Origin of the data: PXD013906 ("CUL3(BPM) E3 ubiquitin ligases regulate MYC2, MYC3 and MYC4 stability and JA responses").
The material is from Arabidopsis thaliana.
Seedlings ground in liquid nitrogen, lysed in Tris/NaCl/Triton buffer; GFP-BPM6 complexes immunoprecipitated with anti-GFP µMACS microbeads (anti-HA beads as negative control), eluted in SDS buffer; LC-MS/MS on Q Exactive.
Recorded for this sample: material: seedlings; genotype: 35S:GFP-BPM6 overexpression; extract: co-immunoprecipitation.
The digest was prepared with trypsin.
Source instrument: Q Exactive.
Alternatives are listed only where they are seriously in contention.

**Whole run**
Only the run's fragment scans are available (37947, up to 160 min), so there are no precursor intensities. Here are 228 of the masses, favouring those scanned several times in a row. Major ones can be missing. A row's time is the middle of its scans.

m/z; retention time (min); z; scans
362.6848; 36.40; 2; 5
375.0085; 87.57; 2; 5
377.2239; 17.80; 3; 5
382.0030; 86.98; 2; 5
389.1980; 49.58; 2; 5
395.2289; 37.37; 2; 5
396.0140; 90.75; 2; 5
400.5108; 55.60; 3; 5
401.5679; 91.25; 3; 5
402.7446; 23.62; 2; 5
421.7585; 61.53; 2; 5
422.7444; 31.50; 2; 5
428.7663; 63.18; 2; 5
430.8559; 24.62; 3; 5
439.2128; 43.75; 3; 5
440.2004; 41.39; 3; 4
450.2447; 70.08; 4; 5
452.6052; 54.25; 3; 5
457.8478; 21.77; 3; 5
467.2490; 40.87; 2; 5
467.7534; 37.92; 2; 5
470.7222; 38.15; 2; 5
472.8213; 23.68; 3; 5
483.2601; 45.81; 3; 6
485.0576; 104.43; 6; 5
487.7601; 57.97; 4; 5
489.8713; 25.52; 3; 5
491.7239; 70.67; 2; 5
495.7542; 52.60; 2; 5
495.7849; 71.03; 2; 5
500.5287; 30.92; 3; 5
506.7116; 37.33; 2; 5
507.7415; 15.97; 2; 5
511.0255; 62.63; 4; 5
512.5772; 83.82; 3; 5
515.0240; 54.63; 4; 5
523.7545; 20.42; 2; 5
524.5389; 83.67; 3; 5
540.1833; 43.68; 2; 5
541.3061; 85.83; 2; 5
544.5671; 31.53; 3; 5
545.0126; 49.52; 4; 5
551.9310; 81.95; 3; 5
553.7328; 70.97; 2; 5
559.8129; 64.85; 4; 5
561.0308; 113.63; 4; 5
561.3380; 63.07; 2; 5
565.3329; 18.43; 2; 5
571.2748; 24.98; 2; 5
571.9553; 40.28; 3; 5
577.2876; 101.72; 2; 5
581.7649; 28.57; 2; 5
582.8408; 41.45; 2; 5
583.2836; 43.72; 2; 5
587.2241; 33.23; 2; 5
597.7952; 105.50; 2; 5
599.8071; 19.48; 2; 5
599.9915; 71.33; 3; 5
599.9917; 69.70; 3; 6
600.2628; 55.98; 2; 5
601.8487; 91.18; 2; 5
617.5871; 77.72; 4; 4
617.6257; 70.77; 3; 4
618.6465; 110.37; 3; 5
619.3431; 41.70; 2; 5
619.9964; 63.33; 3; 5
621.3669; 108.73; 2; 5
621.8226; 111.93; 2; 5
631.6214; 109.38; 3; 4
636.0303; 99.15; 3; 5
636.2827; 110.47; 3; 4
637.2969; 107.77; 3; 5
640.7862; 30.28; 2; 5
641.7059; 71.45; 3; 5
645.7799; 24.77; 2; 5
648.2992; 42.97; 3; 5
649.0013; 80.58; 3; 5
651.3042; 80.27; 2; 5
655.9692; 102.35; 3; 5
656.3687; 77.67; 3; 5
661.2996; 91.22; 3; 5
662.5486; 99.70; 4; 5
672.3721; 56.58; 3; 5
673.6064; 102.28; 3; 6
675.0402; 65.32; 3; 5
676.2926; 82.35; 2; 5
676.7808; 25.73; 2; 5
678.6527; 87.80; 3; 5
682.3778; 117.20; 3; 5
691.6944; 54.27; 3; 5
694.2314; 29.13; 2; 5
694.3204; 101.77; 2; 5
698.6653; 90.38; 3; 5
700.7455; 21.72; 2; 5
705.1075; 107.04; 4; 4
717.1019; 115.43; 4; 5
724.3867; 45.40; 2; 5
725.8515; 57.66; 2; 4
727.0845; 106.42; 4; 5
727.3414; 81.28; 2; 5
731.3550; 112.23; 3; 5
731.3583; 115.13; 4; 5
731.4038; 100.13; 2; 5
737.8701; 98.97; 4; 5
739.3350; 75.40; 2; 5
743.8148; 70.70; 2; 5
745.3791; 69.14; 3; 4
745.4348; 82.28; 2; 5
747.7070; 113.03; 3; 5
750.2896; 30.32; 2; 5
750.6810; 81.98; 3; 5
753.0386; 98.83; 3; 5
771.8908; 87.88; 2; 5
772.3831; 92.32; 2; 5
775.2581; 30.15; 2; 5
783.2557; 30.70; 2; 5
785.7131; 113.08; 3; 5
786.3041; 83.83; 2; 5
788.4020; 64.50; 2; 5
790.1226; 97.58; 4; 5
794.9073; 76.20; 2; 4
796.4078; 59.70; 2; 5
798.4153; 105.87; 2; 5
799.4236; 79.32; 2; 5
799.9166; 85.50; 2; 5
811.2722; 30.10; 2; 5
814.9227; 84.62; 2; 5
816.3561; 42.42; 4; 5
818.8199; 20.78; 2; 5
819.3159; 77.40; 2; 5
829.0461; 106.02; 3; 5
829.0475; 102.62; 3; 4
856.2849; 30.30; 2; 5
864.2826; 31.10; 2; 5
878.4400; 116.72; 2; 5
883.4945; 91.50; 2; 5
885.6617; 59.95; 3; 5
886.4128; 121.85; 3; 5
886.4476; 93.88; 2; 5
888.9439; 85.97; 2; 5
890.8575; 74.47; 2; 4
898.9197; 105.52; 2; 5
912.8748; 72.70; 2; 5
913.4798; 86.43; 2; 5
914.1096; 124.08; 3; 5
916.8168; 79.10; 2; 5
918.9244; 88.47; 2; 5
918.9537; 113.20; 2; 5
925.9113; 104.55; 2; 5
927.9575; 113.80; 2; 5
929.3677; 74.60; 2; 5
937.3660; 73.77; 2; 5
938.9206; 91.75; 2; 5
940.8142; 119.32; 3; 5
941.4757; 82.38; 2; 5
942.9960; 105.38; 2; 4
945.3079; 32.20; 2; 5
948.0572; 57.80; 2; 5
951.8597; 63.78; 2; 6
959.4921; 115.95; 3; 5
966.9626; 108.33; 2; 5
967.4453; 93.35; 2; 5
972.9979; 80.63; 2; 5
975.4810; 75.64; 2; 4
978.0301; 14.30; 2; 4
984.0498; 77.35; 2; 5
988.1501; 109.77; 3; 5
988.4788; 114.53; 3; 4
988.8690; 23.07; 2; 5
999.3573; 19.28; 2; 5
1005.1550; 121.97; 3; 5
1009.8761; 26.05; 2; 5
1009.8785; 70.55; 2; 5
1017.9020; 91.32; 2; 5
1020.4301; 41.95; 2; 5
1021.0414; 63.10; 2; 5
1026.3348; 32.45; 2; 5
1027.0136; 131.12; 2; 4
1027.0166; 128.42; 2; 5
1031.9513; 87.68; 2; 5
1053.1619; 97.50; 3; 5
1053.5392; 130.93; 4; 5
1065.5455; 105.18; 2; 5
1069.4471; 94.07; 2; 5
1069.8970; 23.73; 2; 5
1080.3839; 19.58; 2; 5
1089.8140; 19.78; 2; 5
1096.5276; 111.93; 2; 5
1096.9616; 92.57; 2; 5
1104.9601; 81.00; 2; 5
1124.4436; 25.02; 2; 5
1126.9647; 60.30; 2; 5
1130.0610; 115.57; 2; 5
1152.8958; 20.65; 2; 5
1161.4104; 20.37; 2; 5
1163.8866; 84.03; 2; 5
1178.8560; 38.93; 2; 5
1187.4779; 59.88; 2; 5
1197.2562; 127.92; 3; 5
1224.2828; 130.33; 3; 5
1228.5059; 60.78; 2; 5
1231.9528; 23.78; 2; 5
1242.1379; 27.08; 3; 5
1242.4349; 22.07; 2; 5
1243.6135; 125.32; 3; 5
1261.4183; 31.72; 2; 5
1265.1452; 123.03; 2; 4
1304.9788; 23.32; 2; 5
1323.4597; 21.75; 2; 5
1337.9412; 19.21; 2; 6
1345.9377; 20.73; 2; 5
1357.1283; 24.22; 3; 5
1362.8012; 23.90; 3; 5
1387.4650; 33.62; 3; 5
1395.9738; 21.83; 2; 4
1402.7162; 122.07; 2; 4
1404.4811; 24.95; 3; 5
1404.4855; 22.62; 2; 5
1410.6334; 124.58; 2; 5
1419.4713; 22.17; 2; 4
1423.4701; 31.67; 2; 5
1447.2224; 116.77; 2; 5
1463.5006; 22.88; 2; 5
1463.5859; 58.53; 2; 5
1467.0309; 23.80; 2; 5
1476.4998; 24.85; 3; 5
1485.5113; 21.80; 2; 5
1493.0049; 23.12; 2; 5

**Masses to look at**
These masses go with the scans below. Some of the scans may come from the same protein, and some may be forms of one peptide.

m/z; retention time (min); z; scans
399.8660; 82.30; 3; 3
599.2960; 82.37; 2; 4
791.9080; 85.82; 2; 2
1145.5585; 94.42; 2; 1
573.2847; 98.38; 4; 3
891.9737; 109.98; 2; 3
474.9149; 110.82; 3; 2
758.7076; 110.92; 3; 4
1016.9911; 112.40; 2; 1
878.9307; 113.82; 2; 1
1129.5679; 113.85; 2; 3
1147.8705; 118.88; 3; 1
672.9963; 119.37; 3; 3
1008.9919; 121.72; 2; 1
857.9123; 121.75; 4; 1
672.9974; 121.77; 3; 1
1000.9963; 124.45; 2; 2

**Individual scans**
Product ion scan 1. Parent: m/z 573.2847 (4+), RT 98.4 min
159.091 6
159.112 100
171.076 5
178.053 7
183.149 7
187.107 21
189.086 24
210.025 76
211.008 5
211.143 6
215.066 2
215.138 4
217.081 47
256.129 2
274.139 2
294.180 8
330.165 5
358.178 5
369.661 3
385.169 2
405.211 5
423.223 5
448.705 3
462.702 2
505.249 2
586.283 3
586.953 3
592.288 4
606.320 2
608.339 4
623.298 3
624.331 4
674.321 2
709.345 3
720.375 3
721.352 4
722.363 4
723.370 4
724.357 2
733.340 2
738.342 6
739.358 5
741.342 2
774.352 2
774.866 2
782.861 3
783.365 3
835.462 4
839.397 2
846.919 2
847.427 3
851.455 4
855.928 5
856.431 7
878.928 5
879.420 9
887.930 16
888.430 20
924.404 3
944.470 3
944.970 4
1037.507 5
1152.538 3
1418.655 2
Likeliest peptide: SVSELPIM[Oxidation]H[Oxidation]QDWLNGKEFK, 0.15; else SVSELPIM[Oxidation]HQDW[Oxidation]LNGKEFK, 0.10
Ion assignments (best match): 294.180 y2, 423.223 y3, 608.339 y5, 835.462 y7, 709.345 y11^2+, 782.861 y12^2+, 839.397 y13^2+, 887.930 y14^2+, 592.288 y14^3+, 944.470 y15^2+, 187.107 b2, 274.139 b3, 623.298 b16^3+, 405.211 y3-H2O, 774.352 y12-NH3^2+, 855.928 y14-CH4SO^2+, 878.928 y14-H2O^2+, 879.420 y14-NH3^2+, 256.129 b3-H2O, 385.169 b4-H2O, 159.112 a2, 183.149 LP-CO internal, 189.086 SE-CO internal, 211.143 LP internal, 217.081 SE internal, 330.165 SEL internal, 358.178 PIM[Oxidation] internal, 159.091 immonium W, 783.365 y12^2+ isotope, 856.431 y14-CH4SO^2+ isotope, 888.430 y14^2+ isotope, 944.970 y15^2+ isotope

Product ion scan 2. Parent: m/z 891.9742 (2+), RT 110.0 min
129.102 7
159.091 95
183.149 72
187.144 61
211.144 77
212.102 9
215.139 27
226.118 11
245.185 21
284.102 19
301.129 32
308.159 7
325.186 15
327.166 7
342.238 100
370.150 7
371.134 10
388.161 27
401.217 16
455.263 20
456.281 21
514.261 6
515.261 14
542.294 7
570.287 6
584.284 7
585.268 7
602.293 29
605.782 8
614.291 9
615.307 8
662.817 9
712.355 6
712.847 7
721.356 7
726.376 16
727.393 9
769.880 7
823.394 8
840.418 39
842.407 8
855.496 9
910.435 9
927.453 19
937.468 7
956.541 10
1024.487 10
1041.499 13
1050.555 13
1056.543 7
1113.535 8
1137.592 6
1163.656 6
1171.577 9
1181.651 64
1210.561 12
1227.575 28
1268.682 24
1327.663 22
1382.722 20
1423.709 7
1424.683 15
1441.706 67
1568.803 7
Likeliest peptide: TIWNSPQTKN[Deamidated]GVNPLI, 0.99
Source protein: NAD(P)H-quinone oxidoreductase subunit I, chloroplastic (ndhI, P56755)
Ion assignments: 245.185 y2, 342.238 y3, 456.281 y4, 727.393 y7, 855.496 y8, 956.541 y9, 1181.651 y11, 1268.682 y12, 1382.722 y13, 1568.803 y14, 215.139 b2, 401.217 b3, 515.261 b4, 602.293 b5, 1056.543 b9, 1171.577 b10, 1327.663 b12, 1441.706 b13, 721.356 b13^2+, 769.880 b14^2+, 584.284 b5-H2O, 585.268 b5-NH3, 910.435 b8-H2O, 1424.683 b13-NH3, 712.355 b13-H2O^2+, 712.847 b13-NH3^2+, 187.144 a2, 183.149 PL-CO internal, 211.144 PL internal, 212.102 NP internal, 226.118 PQ internal, 301.129 WN internal, 325.186 NPL internal, 327.166 PQT internal, 370.150 WNS-H2O internal, 388.161 WNS internal, 455.263 PQTK internal, 570.287 PQTKN[Deamidated] internal, 159.091 immonium W

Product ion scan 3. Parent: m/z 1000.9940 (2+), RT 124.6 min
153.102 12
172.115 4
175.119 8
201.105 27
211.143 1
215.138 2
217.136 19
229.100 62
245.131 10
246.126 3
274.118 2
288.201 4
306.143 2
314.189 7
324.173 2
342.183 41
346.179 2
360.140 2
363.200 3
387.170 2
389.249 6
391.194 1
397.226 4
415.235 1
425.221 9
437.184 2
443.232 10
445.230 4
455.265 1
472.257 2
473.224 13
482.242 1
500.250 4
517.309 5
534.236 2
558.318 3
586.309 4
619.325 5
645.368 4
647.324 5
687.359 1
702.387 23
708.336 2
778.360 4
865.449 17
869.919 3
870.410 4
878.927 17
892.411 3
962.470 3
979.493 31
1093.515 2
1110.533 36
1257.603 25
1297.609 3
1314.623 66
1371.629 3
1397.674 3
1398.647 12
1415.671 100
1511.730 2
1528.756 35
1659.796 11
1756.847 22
Likeliest peptide: MLPMITGFMNYGQQTLR, 0.99
Source protein: NAD(P)H-quinone oxidoreductase subunit I, chloroplastic (ndhI, P56755)
Ion assignments: 175.119 y1, 288.201 y2, 389.249 y3, 517.309 y4, 645.368 y5, 702.387 y6, 865.449 y7, 979.493 y8, 1110.533 y9, 1257.603 y10, 1314.623 y11, 1415.671 y12, 708.336 y12^2+, 1528.756 y13, 1659.796 y14, 1756.847 y15, 878.927 y15^2+, 245.131 b2, 342.183 b3, 473.224 b4, 586.309 b5, 687.359 b6, 962.470 y8-NH3, 1093.515 y9-NH3, 1398.647 y12-NH3, 1511.730 y13-NH3, 869.919 y15-H2O^2+, 870.410 y15-NH3^2+, 324.173 b3-H2O, 217.136 a2, 314.189 a3, 445.230 a4, 201.105 PM-CO internal, 211.143 LP internal, 215.138 IT internal, 229.100 PM internal, 306.143 TGF internal, 346.179 MIT internal, 437.184 TGFM internal, 443.232 PMIT internal, 455.265 LPMI internal, 500.250 PMITG internal, 647.324 PMITGF internal

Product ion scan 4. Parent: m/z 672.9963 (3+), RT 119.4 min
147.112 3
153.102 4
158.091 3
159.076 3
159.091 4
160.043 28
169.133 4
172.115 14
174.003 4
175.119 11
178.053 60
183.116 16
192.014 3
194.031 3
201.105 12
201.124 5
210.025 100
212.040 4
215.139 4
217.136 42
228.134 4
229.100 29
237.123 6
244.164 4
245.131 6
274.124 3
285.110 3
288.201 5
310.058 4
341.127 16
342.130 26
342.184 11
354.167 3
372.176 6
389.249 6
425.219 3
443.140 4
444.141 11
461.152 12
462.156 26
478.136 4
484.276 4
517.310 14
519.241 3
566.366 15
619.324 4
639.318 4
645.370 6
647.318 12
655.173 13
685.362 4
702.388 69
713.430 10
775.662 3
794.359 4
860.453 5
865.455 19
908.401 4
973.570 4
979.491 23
Compared with scan 3, the neutral mass is about 15.99 Da heavier. The peaks in common include scan 3's y1, y2, y3, y4, y5, y6, y7 and y8.
Likeliest peptide: MLPMITGFM[Oxidation]NYGQQTLR, 0.70; else MLPM[Oxidation]ITGFMNYGQQTLR, 0.30
Source protein: NAD(P)H-quinone oxidoreductase subunit I, chloroplastic (ndhI, P56755)
Ion assignments (best match): 175.119 y1, 288.201 y2, 389.249 y3, 517.310 y4, 645.370 y5, 702.388 y6, 865.455 y7, 979.491 y8, 245.131 b2, 342.184 b3, 158.091 y1-NH3, 685.362 y6-NH3, 217.136 a2, 647.318 PMITGF internal

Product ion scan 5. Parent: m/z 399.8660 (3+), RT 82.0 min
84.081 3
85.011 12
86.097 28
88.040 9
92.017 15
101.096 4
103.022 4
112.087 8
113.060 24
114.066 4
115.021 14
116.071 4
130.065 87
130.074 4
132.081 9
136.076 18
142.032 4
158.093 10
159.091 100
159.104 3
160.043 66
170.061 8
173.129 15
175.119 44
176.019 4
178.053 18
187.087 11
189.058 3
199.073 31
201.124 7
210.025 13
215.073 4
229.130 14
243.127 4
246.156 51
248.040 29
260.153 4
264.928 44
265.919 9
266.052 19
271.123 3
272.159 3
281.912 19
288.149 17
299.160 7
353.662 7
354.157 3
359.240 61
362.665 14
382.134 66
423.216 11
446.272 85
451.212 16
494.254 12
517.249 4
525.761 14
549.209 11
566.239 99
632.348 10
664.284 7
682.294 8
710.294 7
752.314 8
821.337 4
Likeliest peptide: RMYDWSLAR, 0.99
Source protein: NAD(P)H-quinone oxidoreductase subunit U, chloroplastic (ndhU, Q84VQ4)
Ion assignments: 175.119 y1, 246.156 y2, 359.240 y3, 446.272 y4, 632.348 y5, 288.149 b2, 451.212 b3, 566.239 b4, 752.314 b5, 158.093 y1-NH3, 229.130 y2-NH3, 271.123 b2-NH3, 549.209 b4-NH3, 821.337 b6-H2O, 260.153 a2, 423.216 a3, 173.129 SL-CO internal, 201.124 SL internal, 272.159 SLA internal, 86.097 immonium L/I, 88.040 immonium D, 112.087 immonium R-NH3, 136.076 immonium Y, 159.091 immonium W

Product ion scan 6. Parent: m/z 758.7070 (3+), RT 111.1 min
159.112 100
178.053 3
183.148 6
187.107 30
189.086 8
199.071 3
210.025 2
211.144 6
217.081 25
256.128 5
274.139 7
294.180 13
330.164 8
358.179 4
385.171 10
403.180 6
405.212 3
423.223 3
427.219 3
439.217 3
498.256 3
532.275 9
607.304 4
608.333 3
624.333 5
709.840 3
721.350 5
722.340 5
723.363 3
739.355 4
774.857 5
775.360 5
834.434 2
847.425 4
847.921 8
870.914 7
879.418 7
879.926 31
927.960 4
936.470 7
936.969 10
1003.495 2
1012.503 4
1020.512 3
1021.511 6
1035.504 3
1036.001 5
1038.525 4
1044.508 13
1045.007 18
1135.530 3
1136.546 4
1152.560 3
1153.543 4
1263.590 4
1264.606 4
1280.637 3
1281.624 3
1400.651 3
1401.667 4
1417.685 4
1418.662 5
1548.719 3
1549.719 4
Likeliest peptide: SVSELPIMHQDW[Oxidation]LNGKEFK, 0.90
Ion assignments: 294.180 y2, 423.223 y3, 608.333 y5, 1152.560 y9, 1280.637 y10, 1417.685 y11, 1548.719 y12, 774.857 y12^2+, 879.926 y14^2+, 936.470 y15^2+, 1044.508 y17^2+, 187.107 b2, 274.139 b3, 403.180 b4, 405.212 y3-H2O, 1020.512 y8-NH3, 1135.530 y9-NH3, 1263.590 y10-NH3, 1400.651 y11-NH3, 870.914 y14-H2O^2+, 927.960 y15-NH3^2+, 1035.504 y17-H2O^2+, 1036.001 y17-NH3^2+, 256.128 b3-H2O, 385.171 b4-H2O, 498.256 b5-H2O, 159.112 a2, 183.148 LP-CO internal, 189.086 SE-CO internal, 199.071 SE-H2O internal, 211.144 LP internal, 217.081 SE internal, 330.164 SEL internal, 427.219 SELP internal, 775.360 y12^2+ isotope, 936.969 y15^2+ isotope, 1045.007 y17^2+ isotope, 1549.719 y12 isotope

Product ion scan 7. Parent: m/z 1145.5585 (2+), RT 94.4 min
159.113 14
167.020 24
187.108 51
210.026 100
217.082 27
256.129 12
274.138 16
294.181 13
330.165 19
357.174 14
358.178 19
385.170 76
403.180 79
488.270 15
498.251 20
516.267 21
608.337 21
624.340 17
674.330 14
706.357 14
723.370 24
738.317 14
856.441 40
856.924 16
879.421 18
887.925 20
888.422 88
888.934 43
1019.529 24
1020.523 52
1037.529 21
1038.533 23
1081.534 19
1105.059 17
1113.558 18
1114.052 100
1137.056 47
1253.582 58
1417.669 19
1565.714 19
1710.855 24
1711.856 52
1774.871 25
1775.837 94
Likeliest peptide: SVSELPIM[Oxidation]HQDW[Oxidation]LNGKEFK, 0.35
Ion assignments: 294.181 y2, 608.337 y5, 1037.529 y8, 1417.669 y11, 1774.871 y14, 887.925 y14^2+, 187.108 b2, 274.138 b3, 403.180 b4, 516.267 b5, 1253.582 b11, 1019.529 y8-H2O, 1020.523 y8-NH3, 1710.855 y14-CH4SO, 879.421 y14-NH3^2+, 256.129 b3-H2O, 385.170 b4-H2O, 498.251 b5-H2O, 159.113 a2, 488.270 a5, 1113.558 precursor-CH4SO^2+, 1137.056 precursor-NH3^2+, 217.082 SE internal, 330.165 SEL internal, 358.178 PIM[Oxidation] internal, 738.317 PIM[Oxidation]HQD internal, 1038.533 y8 isotope

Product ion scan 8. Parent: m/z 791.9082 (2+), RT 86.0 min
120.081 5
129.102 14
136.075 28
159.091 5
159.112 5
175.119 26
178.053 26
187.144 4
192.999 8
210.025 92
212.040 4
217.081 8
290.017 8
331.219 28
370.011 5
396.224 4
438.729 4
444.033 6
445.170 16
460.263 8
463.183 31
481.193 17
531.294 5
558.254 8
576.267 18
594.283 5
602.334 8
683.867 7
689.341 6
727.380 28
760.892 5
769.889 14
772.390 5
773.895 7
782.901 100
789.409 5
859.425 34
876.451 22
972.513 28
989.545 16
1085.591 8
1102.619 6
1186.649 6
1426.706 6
Likeliest peptide: ESYTILSTVEERR, 0.99
Source protein: NAD(P)H-quinone oxidoreductase subunit U, chloroplastic (ndhU, Q84VQ4)
Ion assignments: 175.119 y1, 331.219 y2, 460.263 y3, 789.409 y6, 876.451 y7, 438.729 y7^2+, 989.545 y8, 1102.619 y9, 602.334 y10^2+, 683.867 y11^2+, 727.380 y12^2+, 217.081 b2, 481.193 b4, 594.283 b5, 772.390 y6-NH3, 859.425 y7-NH3, 972.513 y8-NH3, 1085.591 y9-NH3, 1186.649 y10-NH3, 463.183 b4-H2O, 576.267 b5-H2O, 689.341 b6-H2O, 782.901 precursor-H2O^2+, 136.075 immonium Y

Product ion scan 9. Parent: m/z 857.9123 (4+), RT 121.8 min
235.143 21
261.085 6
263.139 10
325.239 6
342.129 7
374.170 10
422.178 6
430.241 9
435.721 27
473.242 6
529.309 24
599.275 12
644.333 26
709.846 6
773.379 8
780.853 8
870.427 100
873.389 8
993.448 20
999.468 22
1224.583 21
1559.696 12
Likeliest peptide: YVWPFEVDIMEPSREEPPPQEPEDVGPTR selected as M+3, 0.90
Source protein: NAD(P)H-quinone oxidoreductase subunit U, chloroplastic (ndhU, Q84VQ4)
Ion assignments: 430.241 y4, 529.309 y5, 644.333 y6, 773.379 y7, 870.427 y8, 435.721 y8^2+, 999.468 y9, 1224.583 y11, 709.846 y13^2+, 263.139 b2, 235.143 a2, 342.129 PED internal, 374.170 PFE internal, 473.242 PFEV internal, 599.275 PSREE internal

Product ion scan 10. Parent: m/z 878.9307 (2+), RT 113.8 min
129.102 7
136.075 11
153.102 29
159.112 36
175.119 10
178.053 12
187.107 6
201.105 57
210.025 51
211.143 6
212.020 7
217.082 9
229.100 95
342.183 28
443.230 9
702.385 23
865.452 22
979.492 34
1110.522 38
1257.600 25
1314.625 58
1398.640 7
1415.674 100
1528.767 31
Compared with scan 3, the neutral mass is about 244.13 Da lighter. Recurring here: scan 3's y6, y7, y8, y9, y10, y11, y12 and y13. Moved by the same mass: that scan's b4 to 229.100 (b2 here), b5 to 342.183 (b3 here), b6 to 443.230 (b4 here).
Likeliest peptide: PMITGFMNYGQQTLR, 0.99
Source protein: NAD(P)H-quinone oxidoreductase subunit I, chloroplastic (ndhI, P56755)
Ion assignments: 175.119 y1, 702.385 y6, 865.452 y7, 979.492 y8, 1110.522 y9, 1257.600 y10, 1314.625 y11, 1415.674 y12, 1528.767 y13, 229.100 b2, 342.183 b3, 443.230 b4, 1398.640 y12-NH3, 201.105 a2, 136.075 immonium Y

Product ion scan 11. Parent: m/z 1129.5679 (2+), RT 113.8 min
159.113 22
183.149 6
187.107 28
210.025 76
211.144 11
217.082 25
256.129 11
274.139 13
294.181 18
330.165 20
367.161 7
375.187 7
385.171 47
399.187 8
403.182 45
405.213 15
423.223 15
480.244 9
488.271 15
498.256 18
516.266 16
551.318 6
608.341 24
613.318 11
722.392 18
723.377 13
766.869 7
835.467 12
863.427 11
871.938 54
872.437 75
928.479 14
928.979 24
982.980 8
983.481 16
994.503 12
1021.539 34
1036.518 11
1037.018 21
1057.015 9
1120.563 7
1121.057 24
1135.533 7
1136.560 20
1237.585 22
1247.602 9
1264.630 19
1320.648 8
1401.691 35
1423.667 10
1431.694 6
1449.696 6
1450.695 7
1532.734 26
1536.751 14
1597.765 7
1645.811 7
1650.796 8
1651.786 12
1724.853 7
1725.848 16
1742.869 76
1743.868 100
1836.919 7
Relative to scan 6, this peptide measures about 15.98 Da lighter. Shared peaks include that scan's b2, b3, b4, y2, y3 and y5. Moved by the same mass, divided by the ion's charge: scan 6's y11 to 1401.691, y12 to 1532.734, y12^2+ to 766.869, y14^2+ to 871.938, y15^2+ to 928.479.
Likeliest peptide: SVSELPIMHQDWLNGKEFK, 0.99
Ion assignments: 294.181 y2, 423.223 y3, 551.318 y4, 608.341 y5, 835.467 y7, 1021.539 y8, 1264.630 y10, 1401.691 y11, 1532.734 y12, 766.869 y12^2+, 1645.811 y13, 1742.869 y14, 871.938 y14^2+, 928.479 y15^2+, 1036.518 y17^2+, 187.107 b2, 274.139 b3, 403.182 b4, 516.266 b5, 613.318 b6, 994.503 b9, 1237.585 b11, 1423.667 b12, 1536.751 b13, 1650.796 b14, 982.980 b17^2+, 405.213 y3-H2O, 1247.602 y10-NH3, 1724.853 y14-H2O, 1725.848 y14-NH3, 863.427 y14-NH3^2+, 256.129 b3-H2O, 385.171 b4-H2O, 498.256 b5-H2O, 159.113 a2, 375.187 a4, 488.271 a5, 1120.563 precursor-H2O^2+, 1121.057 precursor-NH3^2+, 183.149 LP-CO internal, 211.144 LP internal, 217.082 SE internal, 330.165 SEL internal, 872.437 y14^2+ isotope, 928.979 y15^2+ isotope, 983.481 b17^2+ isotope, 1037.018 y17^2+ isotope, 1651.786 b14 isotope, 1743.868 y14 isotope

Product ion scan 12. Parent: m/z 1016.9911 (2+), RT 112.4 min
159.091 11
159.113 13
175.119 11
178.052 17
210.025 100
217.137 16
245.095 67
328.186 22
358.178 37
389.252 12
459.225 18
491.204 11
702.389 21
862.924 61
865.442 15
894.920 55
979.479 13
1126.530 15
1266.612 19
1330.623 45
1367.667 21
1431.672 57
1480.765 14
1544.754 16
Compared with scan 3, this peptide measures about 31.99 Da heavier. Recurring here: that scan's y1, y3 and y6. Moved by the same mass, divided by the ion's charge: scan 3's y15^2+ to 894.920.
Likeliest peptide: MLPM[Oxidation]ITGFM[Oxidation]NYGQQTLR, 0.95
Source protein: NAD(P)H-quinone oxidoreductase subunit I, chloroplastic (ndhI, P56755)
Ion assignments: 175.119 y1, 389.252 y3, 702.389 y6, 1126.530 y9, 1330.623 y11, 1431.672 y12, 1544.754 y13, 894.920 y15^2+, 1367.667 y12-CH4SO, 862.924 y15-CH4SO^2+, 217.137 a2, 245.095 PM[Oxidation] internal, 358.178 LPM[Oxidation] internal, 459.225 PM[Oxidation]IT internal

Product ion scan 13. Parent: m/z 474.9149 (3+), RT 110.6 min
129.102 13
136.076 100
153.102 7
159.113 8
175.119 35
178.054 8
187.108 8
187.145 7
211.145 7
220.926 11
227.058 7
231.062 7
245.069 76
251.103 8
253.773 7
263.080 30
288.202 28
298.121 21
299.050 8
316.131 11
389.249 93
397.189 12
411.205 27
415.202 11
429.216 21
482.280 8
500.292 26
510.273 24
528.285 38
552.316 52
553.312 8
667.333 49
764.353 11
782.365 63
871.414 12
Likeliest peptide: LPMSVIDDYTIR, 0.99
Source protein: NAD(P)H-quinone oxidoreductase subunit I, chloroplastic (ndhI, P56755)
Ion assignments: 175.119 y1, 288.202 y2, 389.249 y3, 552.316 y4, 667.333 y5, 782.365 y6, 211.145 b2, 429.216 b4, 528.285 b5, 871.414 b8, 764.353 y6-H2O, 411.205 b4-H2O, 510.273 b5-H2O, 500.292 a5, 159.113 SV-CO internal, 187.108 SV internal, 231.062 DD internal, 298.121 PMS-H2O internal, 316.131 PMS internal, 415.202 PMSV internal, 136.076 immonium Y

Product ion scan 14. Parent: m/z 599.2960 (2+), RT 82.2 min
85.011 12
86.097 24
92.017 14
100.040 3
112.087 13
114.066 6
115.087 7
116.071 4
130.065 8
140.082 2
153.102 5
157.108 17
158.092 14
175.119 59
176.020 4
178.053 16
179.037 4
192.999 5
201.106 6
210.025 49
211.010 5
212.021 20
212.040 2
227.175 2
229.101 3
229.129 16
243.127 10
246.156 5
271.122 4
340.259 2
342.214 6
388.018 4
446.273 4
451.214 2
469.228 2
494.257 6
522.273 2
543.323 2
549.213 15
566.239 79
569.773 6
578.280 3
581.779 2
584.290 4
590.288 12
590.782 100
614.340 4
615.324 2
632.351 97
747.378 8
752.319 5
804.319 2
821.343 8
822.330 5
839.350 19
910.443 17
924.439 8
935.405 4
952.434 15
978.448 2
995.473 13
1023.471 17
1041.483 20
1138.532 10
The same neutral mass as scan 5, in a different charge state and at about the same time. Recurring here: scan 5's b3, b4, b5, y1, y2, y4 and y5.
Likeliest peptide: RMYDWSLAR, 0.99
Source protein: NAD(P)H-quinone oxidoreductase subunit U, chloroplastic (ndhU, Q84VQ4)
Ion assignments: 175.119 y1, 246.156 y2, 446.273 y4, 632.351 y5, 747.378 y6, 910.443 y7, 1041.483 y8, 451.214 b3, 566.239 b4, 752.319 b5, 839.350 b6, 952.434 b7, 1023.471 b8, 157.108 y1-H2O, 158.092 y1-NH3, 229.129 y2-NH3, 342.214 y3-NH3, 614.340 y5-H2O, 615.324 y5-NH3, 271.122 b2-NH3, 549.213 b4-NH3, 821.343 b6-H2O, 822.330 b6-NH3, 935.405 b7-NH3, 924.439 a7, 995.473 a8, 590.288 precursor-H2O^2+, 590.782 precursor-NH3^2+, 86.097 immonium L/I, 112.087 immonium R-NH3

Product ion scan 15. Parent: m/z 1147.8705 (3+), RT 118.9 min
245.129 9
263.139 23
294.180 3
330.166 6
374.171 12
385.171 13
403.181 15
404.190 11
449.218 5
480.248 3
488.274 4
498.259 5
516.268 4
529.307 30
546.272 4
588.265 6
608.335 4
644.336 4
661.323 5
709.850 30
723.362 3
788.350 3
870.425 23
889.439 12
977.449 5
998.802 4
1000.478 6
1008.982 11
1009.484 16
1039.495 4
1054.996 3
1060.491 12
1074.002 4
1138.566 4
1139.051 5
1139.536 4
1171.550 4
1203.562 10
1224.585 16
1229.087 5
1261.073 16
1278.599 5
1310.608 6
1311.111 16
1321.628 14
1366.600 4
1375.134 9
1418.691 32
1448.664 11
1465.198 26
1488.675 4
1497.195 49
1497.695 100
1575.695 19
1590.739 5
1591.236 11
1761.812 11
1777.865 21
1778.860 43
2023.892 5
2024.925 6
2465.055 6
Likeliest peptide: YVWPFEVDIM[Oxidation]EPSREEPPPQEPEDVGPTR, 0.99
Source protein: NAD(P)H-quinone oxidoreductase subunit U, chloroplastic (ndhU, Q84VQ4)
Ion assignments: 529.307 y5, 644.336 y6, 870.425 y8, 1224.585 y11, 1321.628 y12, 661.323 y12^2+, 1418.691 y13, 709.850 y13^2+, 1008.982 y18^2+, 1203.562 y21^2+, 1261.073 y22^2+, 1310.608 y23^2+, 1375.134 y24^2+, 1448.664 y25^2+, 1497.195 y26^2+, 1060.491 y27^3+, 263.139 b2, 449.218 b3, 546.272 b4, 2023.892 b16, 1000.478 y18-NH3^2+, 1465.198 y26-CH4SO^2+, 1488.675 y26-NH3^2+, 245.129 b2-H2O, 374.171 PFE internal, 588.265 PFEVD internal, 1009.484 y18^2+ isotope, 1311.111 y23^2+ isotope, 1497.695 y26^2+ isotope

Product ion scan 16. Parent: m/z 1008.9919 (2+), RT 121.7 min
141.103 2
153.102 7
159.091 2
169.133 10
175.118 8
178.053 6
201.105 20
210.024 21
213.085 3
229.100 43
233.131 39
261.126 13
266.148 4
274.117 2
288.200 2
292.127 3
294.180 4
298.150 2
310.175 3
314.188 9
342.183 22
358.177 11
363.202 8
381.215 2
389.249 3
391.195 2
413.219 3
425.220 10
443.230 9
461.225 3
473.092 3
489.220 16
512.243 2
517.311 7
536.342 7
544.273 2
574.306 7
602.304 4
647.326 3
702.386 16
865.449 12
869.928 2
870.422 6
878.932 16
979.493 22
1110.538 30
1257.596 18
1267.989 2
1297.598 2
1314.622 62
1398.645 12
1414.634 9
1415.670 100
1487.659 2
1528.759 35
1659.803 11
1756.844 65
Compared with scan 12, this peptide measures about 16.00 Da lighter. The peaks in common include that scan's y1, y3 and y6. Shifted by that mass: scan 12's y9 to 1110.538, y11 to 1314.622, y12 to 1415.670, y13 to 1528.759.
Likeliest peptide: M[Oxidation]LPMITGFMNYGQQTLR, 0.99
Source protein: NAD(P)H-quinone oxidoreductase subunit I, chloroplastic (ndhI, P56755)
Ion assignments: 175.118 y1, 288.200 y2, 389.249 y3, 517.311 y4, 702.386 y6, 865.449 y7, 979.493 y8, 1110.538 y9, 1257.596 y10, 1314.622 y11, 1415.670 y12, 1528.759 y13, 1659.803 y14, 1756.844 y15, 878.932 y15^2+, 261.126 b2, 358.177 b3, 489.220 b4, 602.304 b5, 1398.645 y12-NH3, 869.928 y15-H2O^2+, 870.422 y15-NH3^2+, 294.180 b3-CH4SO, 425.220 b4-CH4SO, 233.131 a2, 461.225 a4, 574.306 a5, 201.105 PM-CO internal, 229.100 PM internal, 342.183 LPM internal, 443.230 PMIT internal

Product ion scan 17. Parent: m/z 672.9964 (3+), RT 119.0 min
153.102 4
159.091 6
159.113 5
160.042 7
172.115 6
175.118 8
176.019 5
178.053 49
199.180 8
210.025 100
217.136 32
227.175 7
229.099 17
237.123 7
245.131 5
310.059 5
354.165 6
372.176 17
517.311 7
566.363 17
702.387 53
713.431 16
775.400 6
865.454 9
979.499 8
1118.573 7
Likeliest peptide: MLPMITGFM[Oxidation]NYGQQTLR, 0.50; else MLPM[Oxidation]ITGFMNYGQQTLR, 0.35
Source protein: NAD(P)H-quinone oxidoreductase subunit I, chloroplastic (ndhI, P56755)
Ion assignments (best match): 175.118 y1, 517.311 y4, 702.387 y6, 865.454 y7, 979.499 y8, 245.131 b2, 217.136 a2

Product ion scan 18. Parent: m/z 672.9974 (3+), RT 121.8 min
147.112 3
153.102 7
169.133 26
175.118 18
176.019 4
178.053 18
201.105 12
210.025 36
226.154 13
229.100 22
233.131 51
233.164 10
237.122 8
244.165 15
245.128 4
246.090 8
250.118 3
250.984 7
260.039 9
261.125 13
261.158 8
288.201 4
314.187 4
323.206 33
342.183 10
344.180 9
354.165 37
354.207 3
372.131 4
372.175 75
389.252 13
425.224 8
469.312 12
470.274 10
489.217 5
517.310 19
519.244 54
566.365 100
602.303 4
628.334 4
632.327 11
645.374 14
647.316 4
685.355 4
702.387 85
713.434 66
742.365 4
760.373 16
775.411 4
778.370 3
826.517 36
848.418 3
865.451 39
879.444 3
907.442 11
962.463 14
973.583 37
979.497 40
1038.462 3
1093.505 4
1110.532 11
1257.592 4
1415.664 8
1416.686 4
The same neutral mass as scan 16, in a different charge state and at about the same time. Recurring here: scan 16's y3, y4, y6, y7, y8, y9, y10 and y12.
Likeliest peptide: M[Oxidation]LPMITGFMNYGQQTLR, 0.50; else MLPM[Oxidation]ITGFMNYGQQTLR, 0.45
Source protein: NAD(P)H-quinone oxidoreductase subunit I, chloroplastic (ndhI, P56755)
Ion assignments (best match): 175.118 y1, 288.201 y2, 389.252 y3, 517.310 y4, 645.374 y5, 702.387 y6, 865.451 y7, 979.497 y8, 1110.532 y9, 1257.592 y10, 1415.664 y12, 261.125 b2, 489.217 b4, 602.303 b5, 760.373 b7, 907.442 b8, 1038.462 b9, 628.334 y5-NH3, 314.187 y5-H2O^2+, 848.418 y7-NH3, 962.463 y8-NH3, 1093.505 y9-NH3, 425.224 b4-CH4SO, 742.365 b7-H2O, 233.131 a2, 879.444 a8, 342.183 LPM internal, 647.316 PMITGF internal

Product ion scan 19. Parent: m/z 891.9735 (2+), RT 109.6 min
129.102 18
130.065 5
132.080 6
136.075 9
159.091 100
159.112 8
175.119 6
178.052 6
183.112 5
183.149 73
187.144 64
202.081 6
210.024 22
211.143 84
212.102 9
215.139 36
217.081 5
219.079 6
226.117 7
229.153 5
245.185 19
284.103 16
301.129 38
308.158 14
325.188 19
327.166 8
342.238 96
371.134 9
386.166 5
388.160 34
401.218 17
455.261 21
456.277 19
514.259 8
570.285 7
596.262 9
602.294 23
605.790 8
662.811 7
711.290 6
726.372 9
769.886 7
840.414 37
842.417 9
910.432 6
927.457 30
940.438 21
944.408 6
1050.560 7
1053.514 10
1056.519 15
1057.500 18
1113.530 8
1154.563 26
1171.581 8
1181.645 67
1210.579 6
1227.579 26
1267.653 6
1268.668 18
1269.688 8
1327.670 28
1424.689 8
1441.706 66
Same precursor as scan 2 and at about the same time. The peaks in common include that scan's b12, b13, b14^2+, y2, y3, y4, y11 and y12.
Likeliest peptide: TIWNSPQTKN[Deamidated]GVNPLI, 0.95
Source protein: NAD(P)H-quinone oxidoreductase subunit I, chloroplastic (ndhI, P56755)
Ion assignments: 245.185 y2, 342.238 y3, 456.277 y4, 1181.645 y11, 1268.668 y12, 215.139 b2, 401.218 b3, 602.294 b5, 1171.581 b10, 1327.670 b12, 1441.706 b13, 769.886 b14^2+, 910.432 b8-H2O, 1154.563 b10-NH3, 1210.579 b11-H2O, 605.790 b11-H2O^2+, 1424.689 b13-NH3, 187.144 a2, 183.149 PL-CO internal, 202.081 NS internal, 211.143 PL internal, 212.102 NP internal, 226.117 PQ internal, 301.129 WN internal, 325.188 NPL internal, 327.166 PQT internal, 386.166 N[Deamidated]GVN internal, 388.160 WNS internal, 455.261 PQTK internal, 570.285 PQTKN[Deamidated] internal, 159.091 immonium W

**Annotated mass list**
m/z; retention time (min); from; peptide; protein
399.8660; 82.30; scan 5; RMYDWSLAR; ndhU
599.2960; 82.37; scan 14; RMYDWSLAR; ndhU
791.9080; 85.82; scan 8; ESYTILSTVEERR; ndhU
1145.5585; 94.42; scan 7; SVSELPIM[Oxidation]HQDW[Oxidation]LNGKEFK (only a guess); -
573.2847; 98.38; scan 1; SVSELPIM[Oxidation]H[Oxidation]QDWLNGKEFK (only a guess); -
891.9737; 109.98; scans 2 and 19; TIWNSPQTKN[Deamidated]GVNPLI; ndhI
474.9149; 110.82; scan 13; LPMSVIDDYTIR; ndhI
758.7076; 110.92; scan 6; SVSELPIMHQDW[Oxidation]LNGKEFK; -
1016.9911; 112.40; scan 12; MLPM[Oxidation]ITGFM[Oxidation]NYGQQTLR; ndhI
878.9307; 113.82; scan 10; PMITGFMNYGQQTLR; ndhI
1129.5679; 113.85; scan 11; SVSELPIMHQDWLNGKEFK; -
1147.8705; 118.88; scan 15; YVWPFEVDIM[Oxidation]EPSREEPPPQEPEDVGPTR; ndhU
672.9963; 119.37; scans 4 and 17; MLPMITGFM[Oxidation]NYGQQTLR (site uncertain); ndhI
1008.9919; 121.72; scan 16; M[Oxidation]LPMITGFMNYGQQTLR; ndhI
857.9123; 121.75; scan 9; YVWPFEVDIMEPSREEPPPQEPEDVGPTR selected as M+3; ndhU
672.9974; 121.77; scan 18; M[Oxidation]LPMITGFMNYGQQTLR (site uncertain); ndhI
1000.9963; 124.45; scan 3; MLPMITGFMNYGQQTLR; ndhI

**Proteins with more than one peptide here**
- Scans 2, 3, 4, 10, 12, 13, 16, 17, 18 and 19: 4 peptides of NAD(P)H-quinone oxidoreductase subunit I, chloroplastic (ndhI, P56755). These scans cover residues 1-17 and 145-172 of its 172 residues.
- Scans 5, 8, 9, 14 and 15: 3 peptides of NAD(P)H-quinone oxidoreductase subunit U, chloroplastic (ndhU, Q84VQ4). These scans cover residues 141-161 and 168-196 of its 218 residues.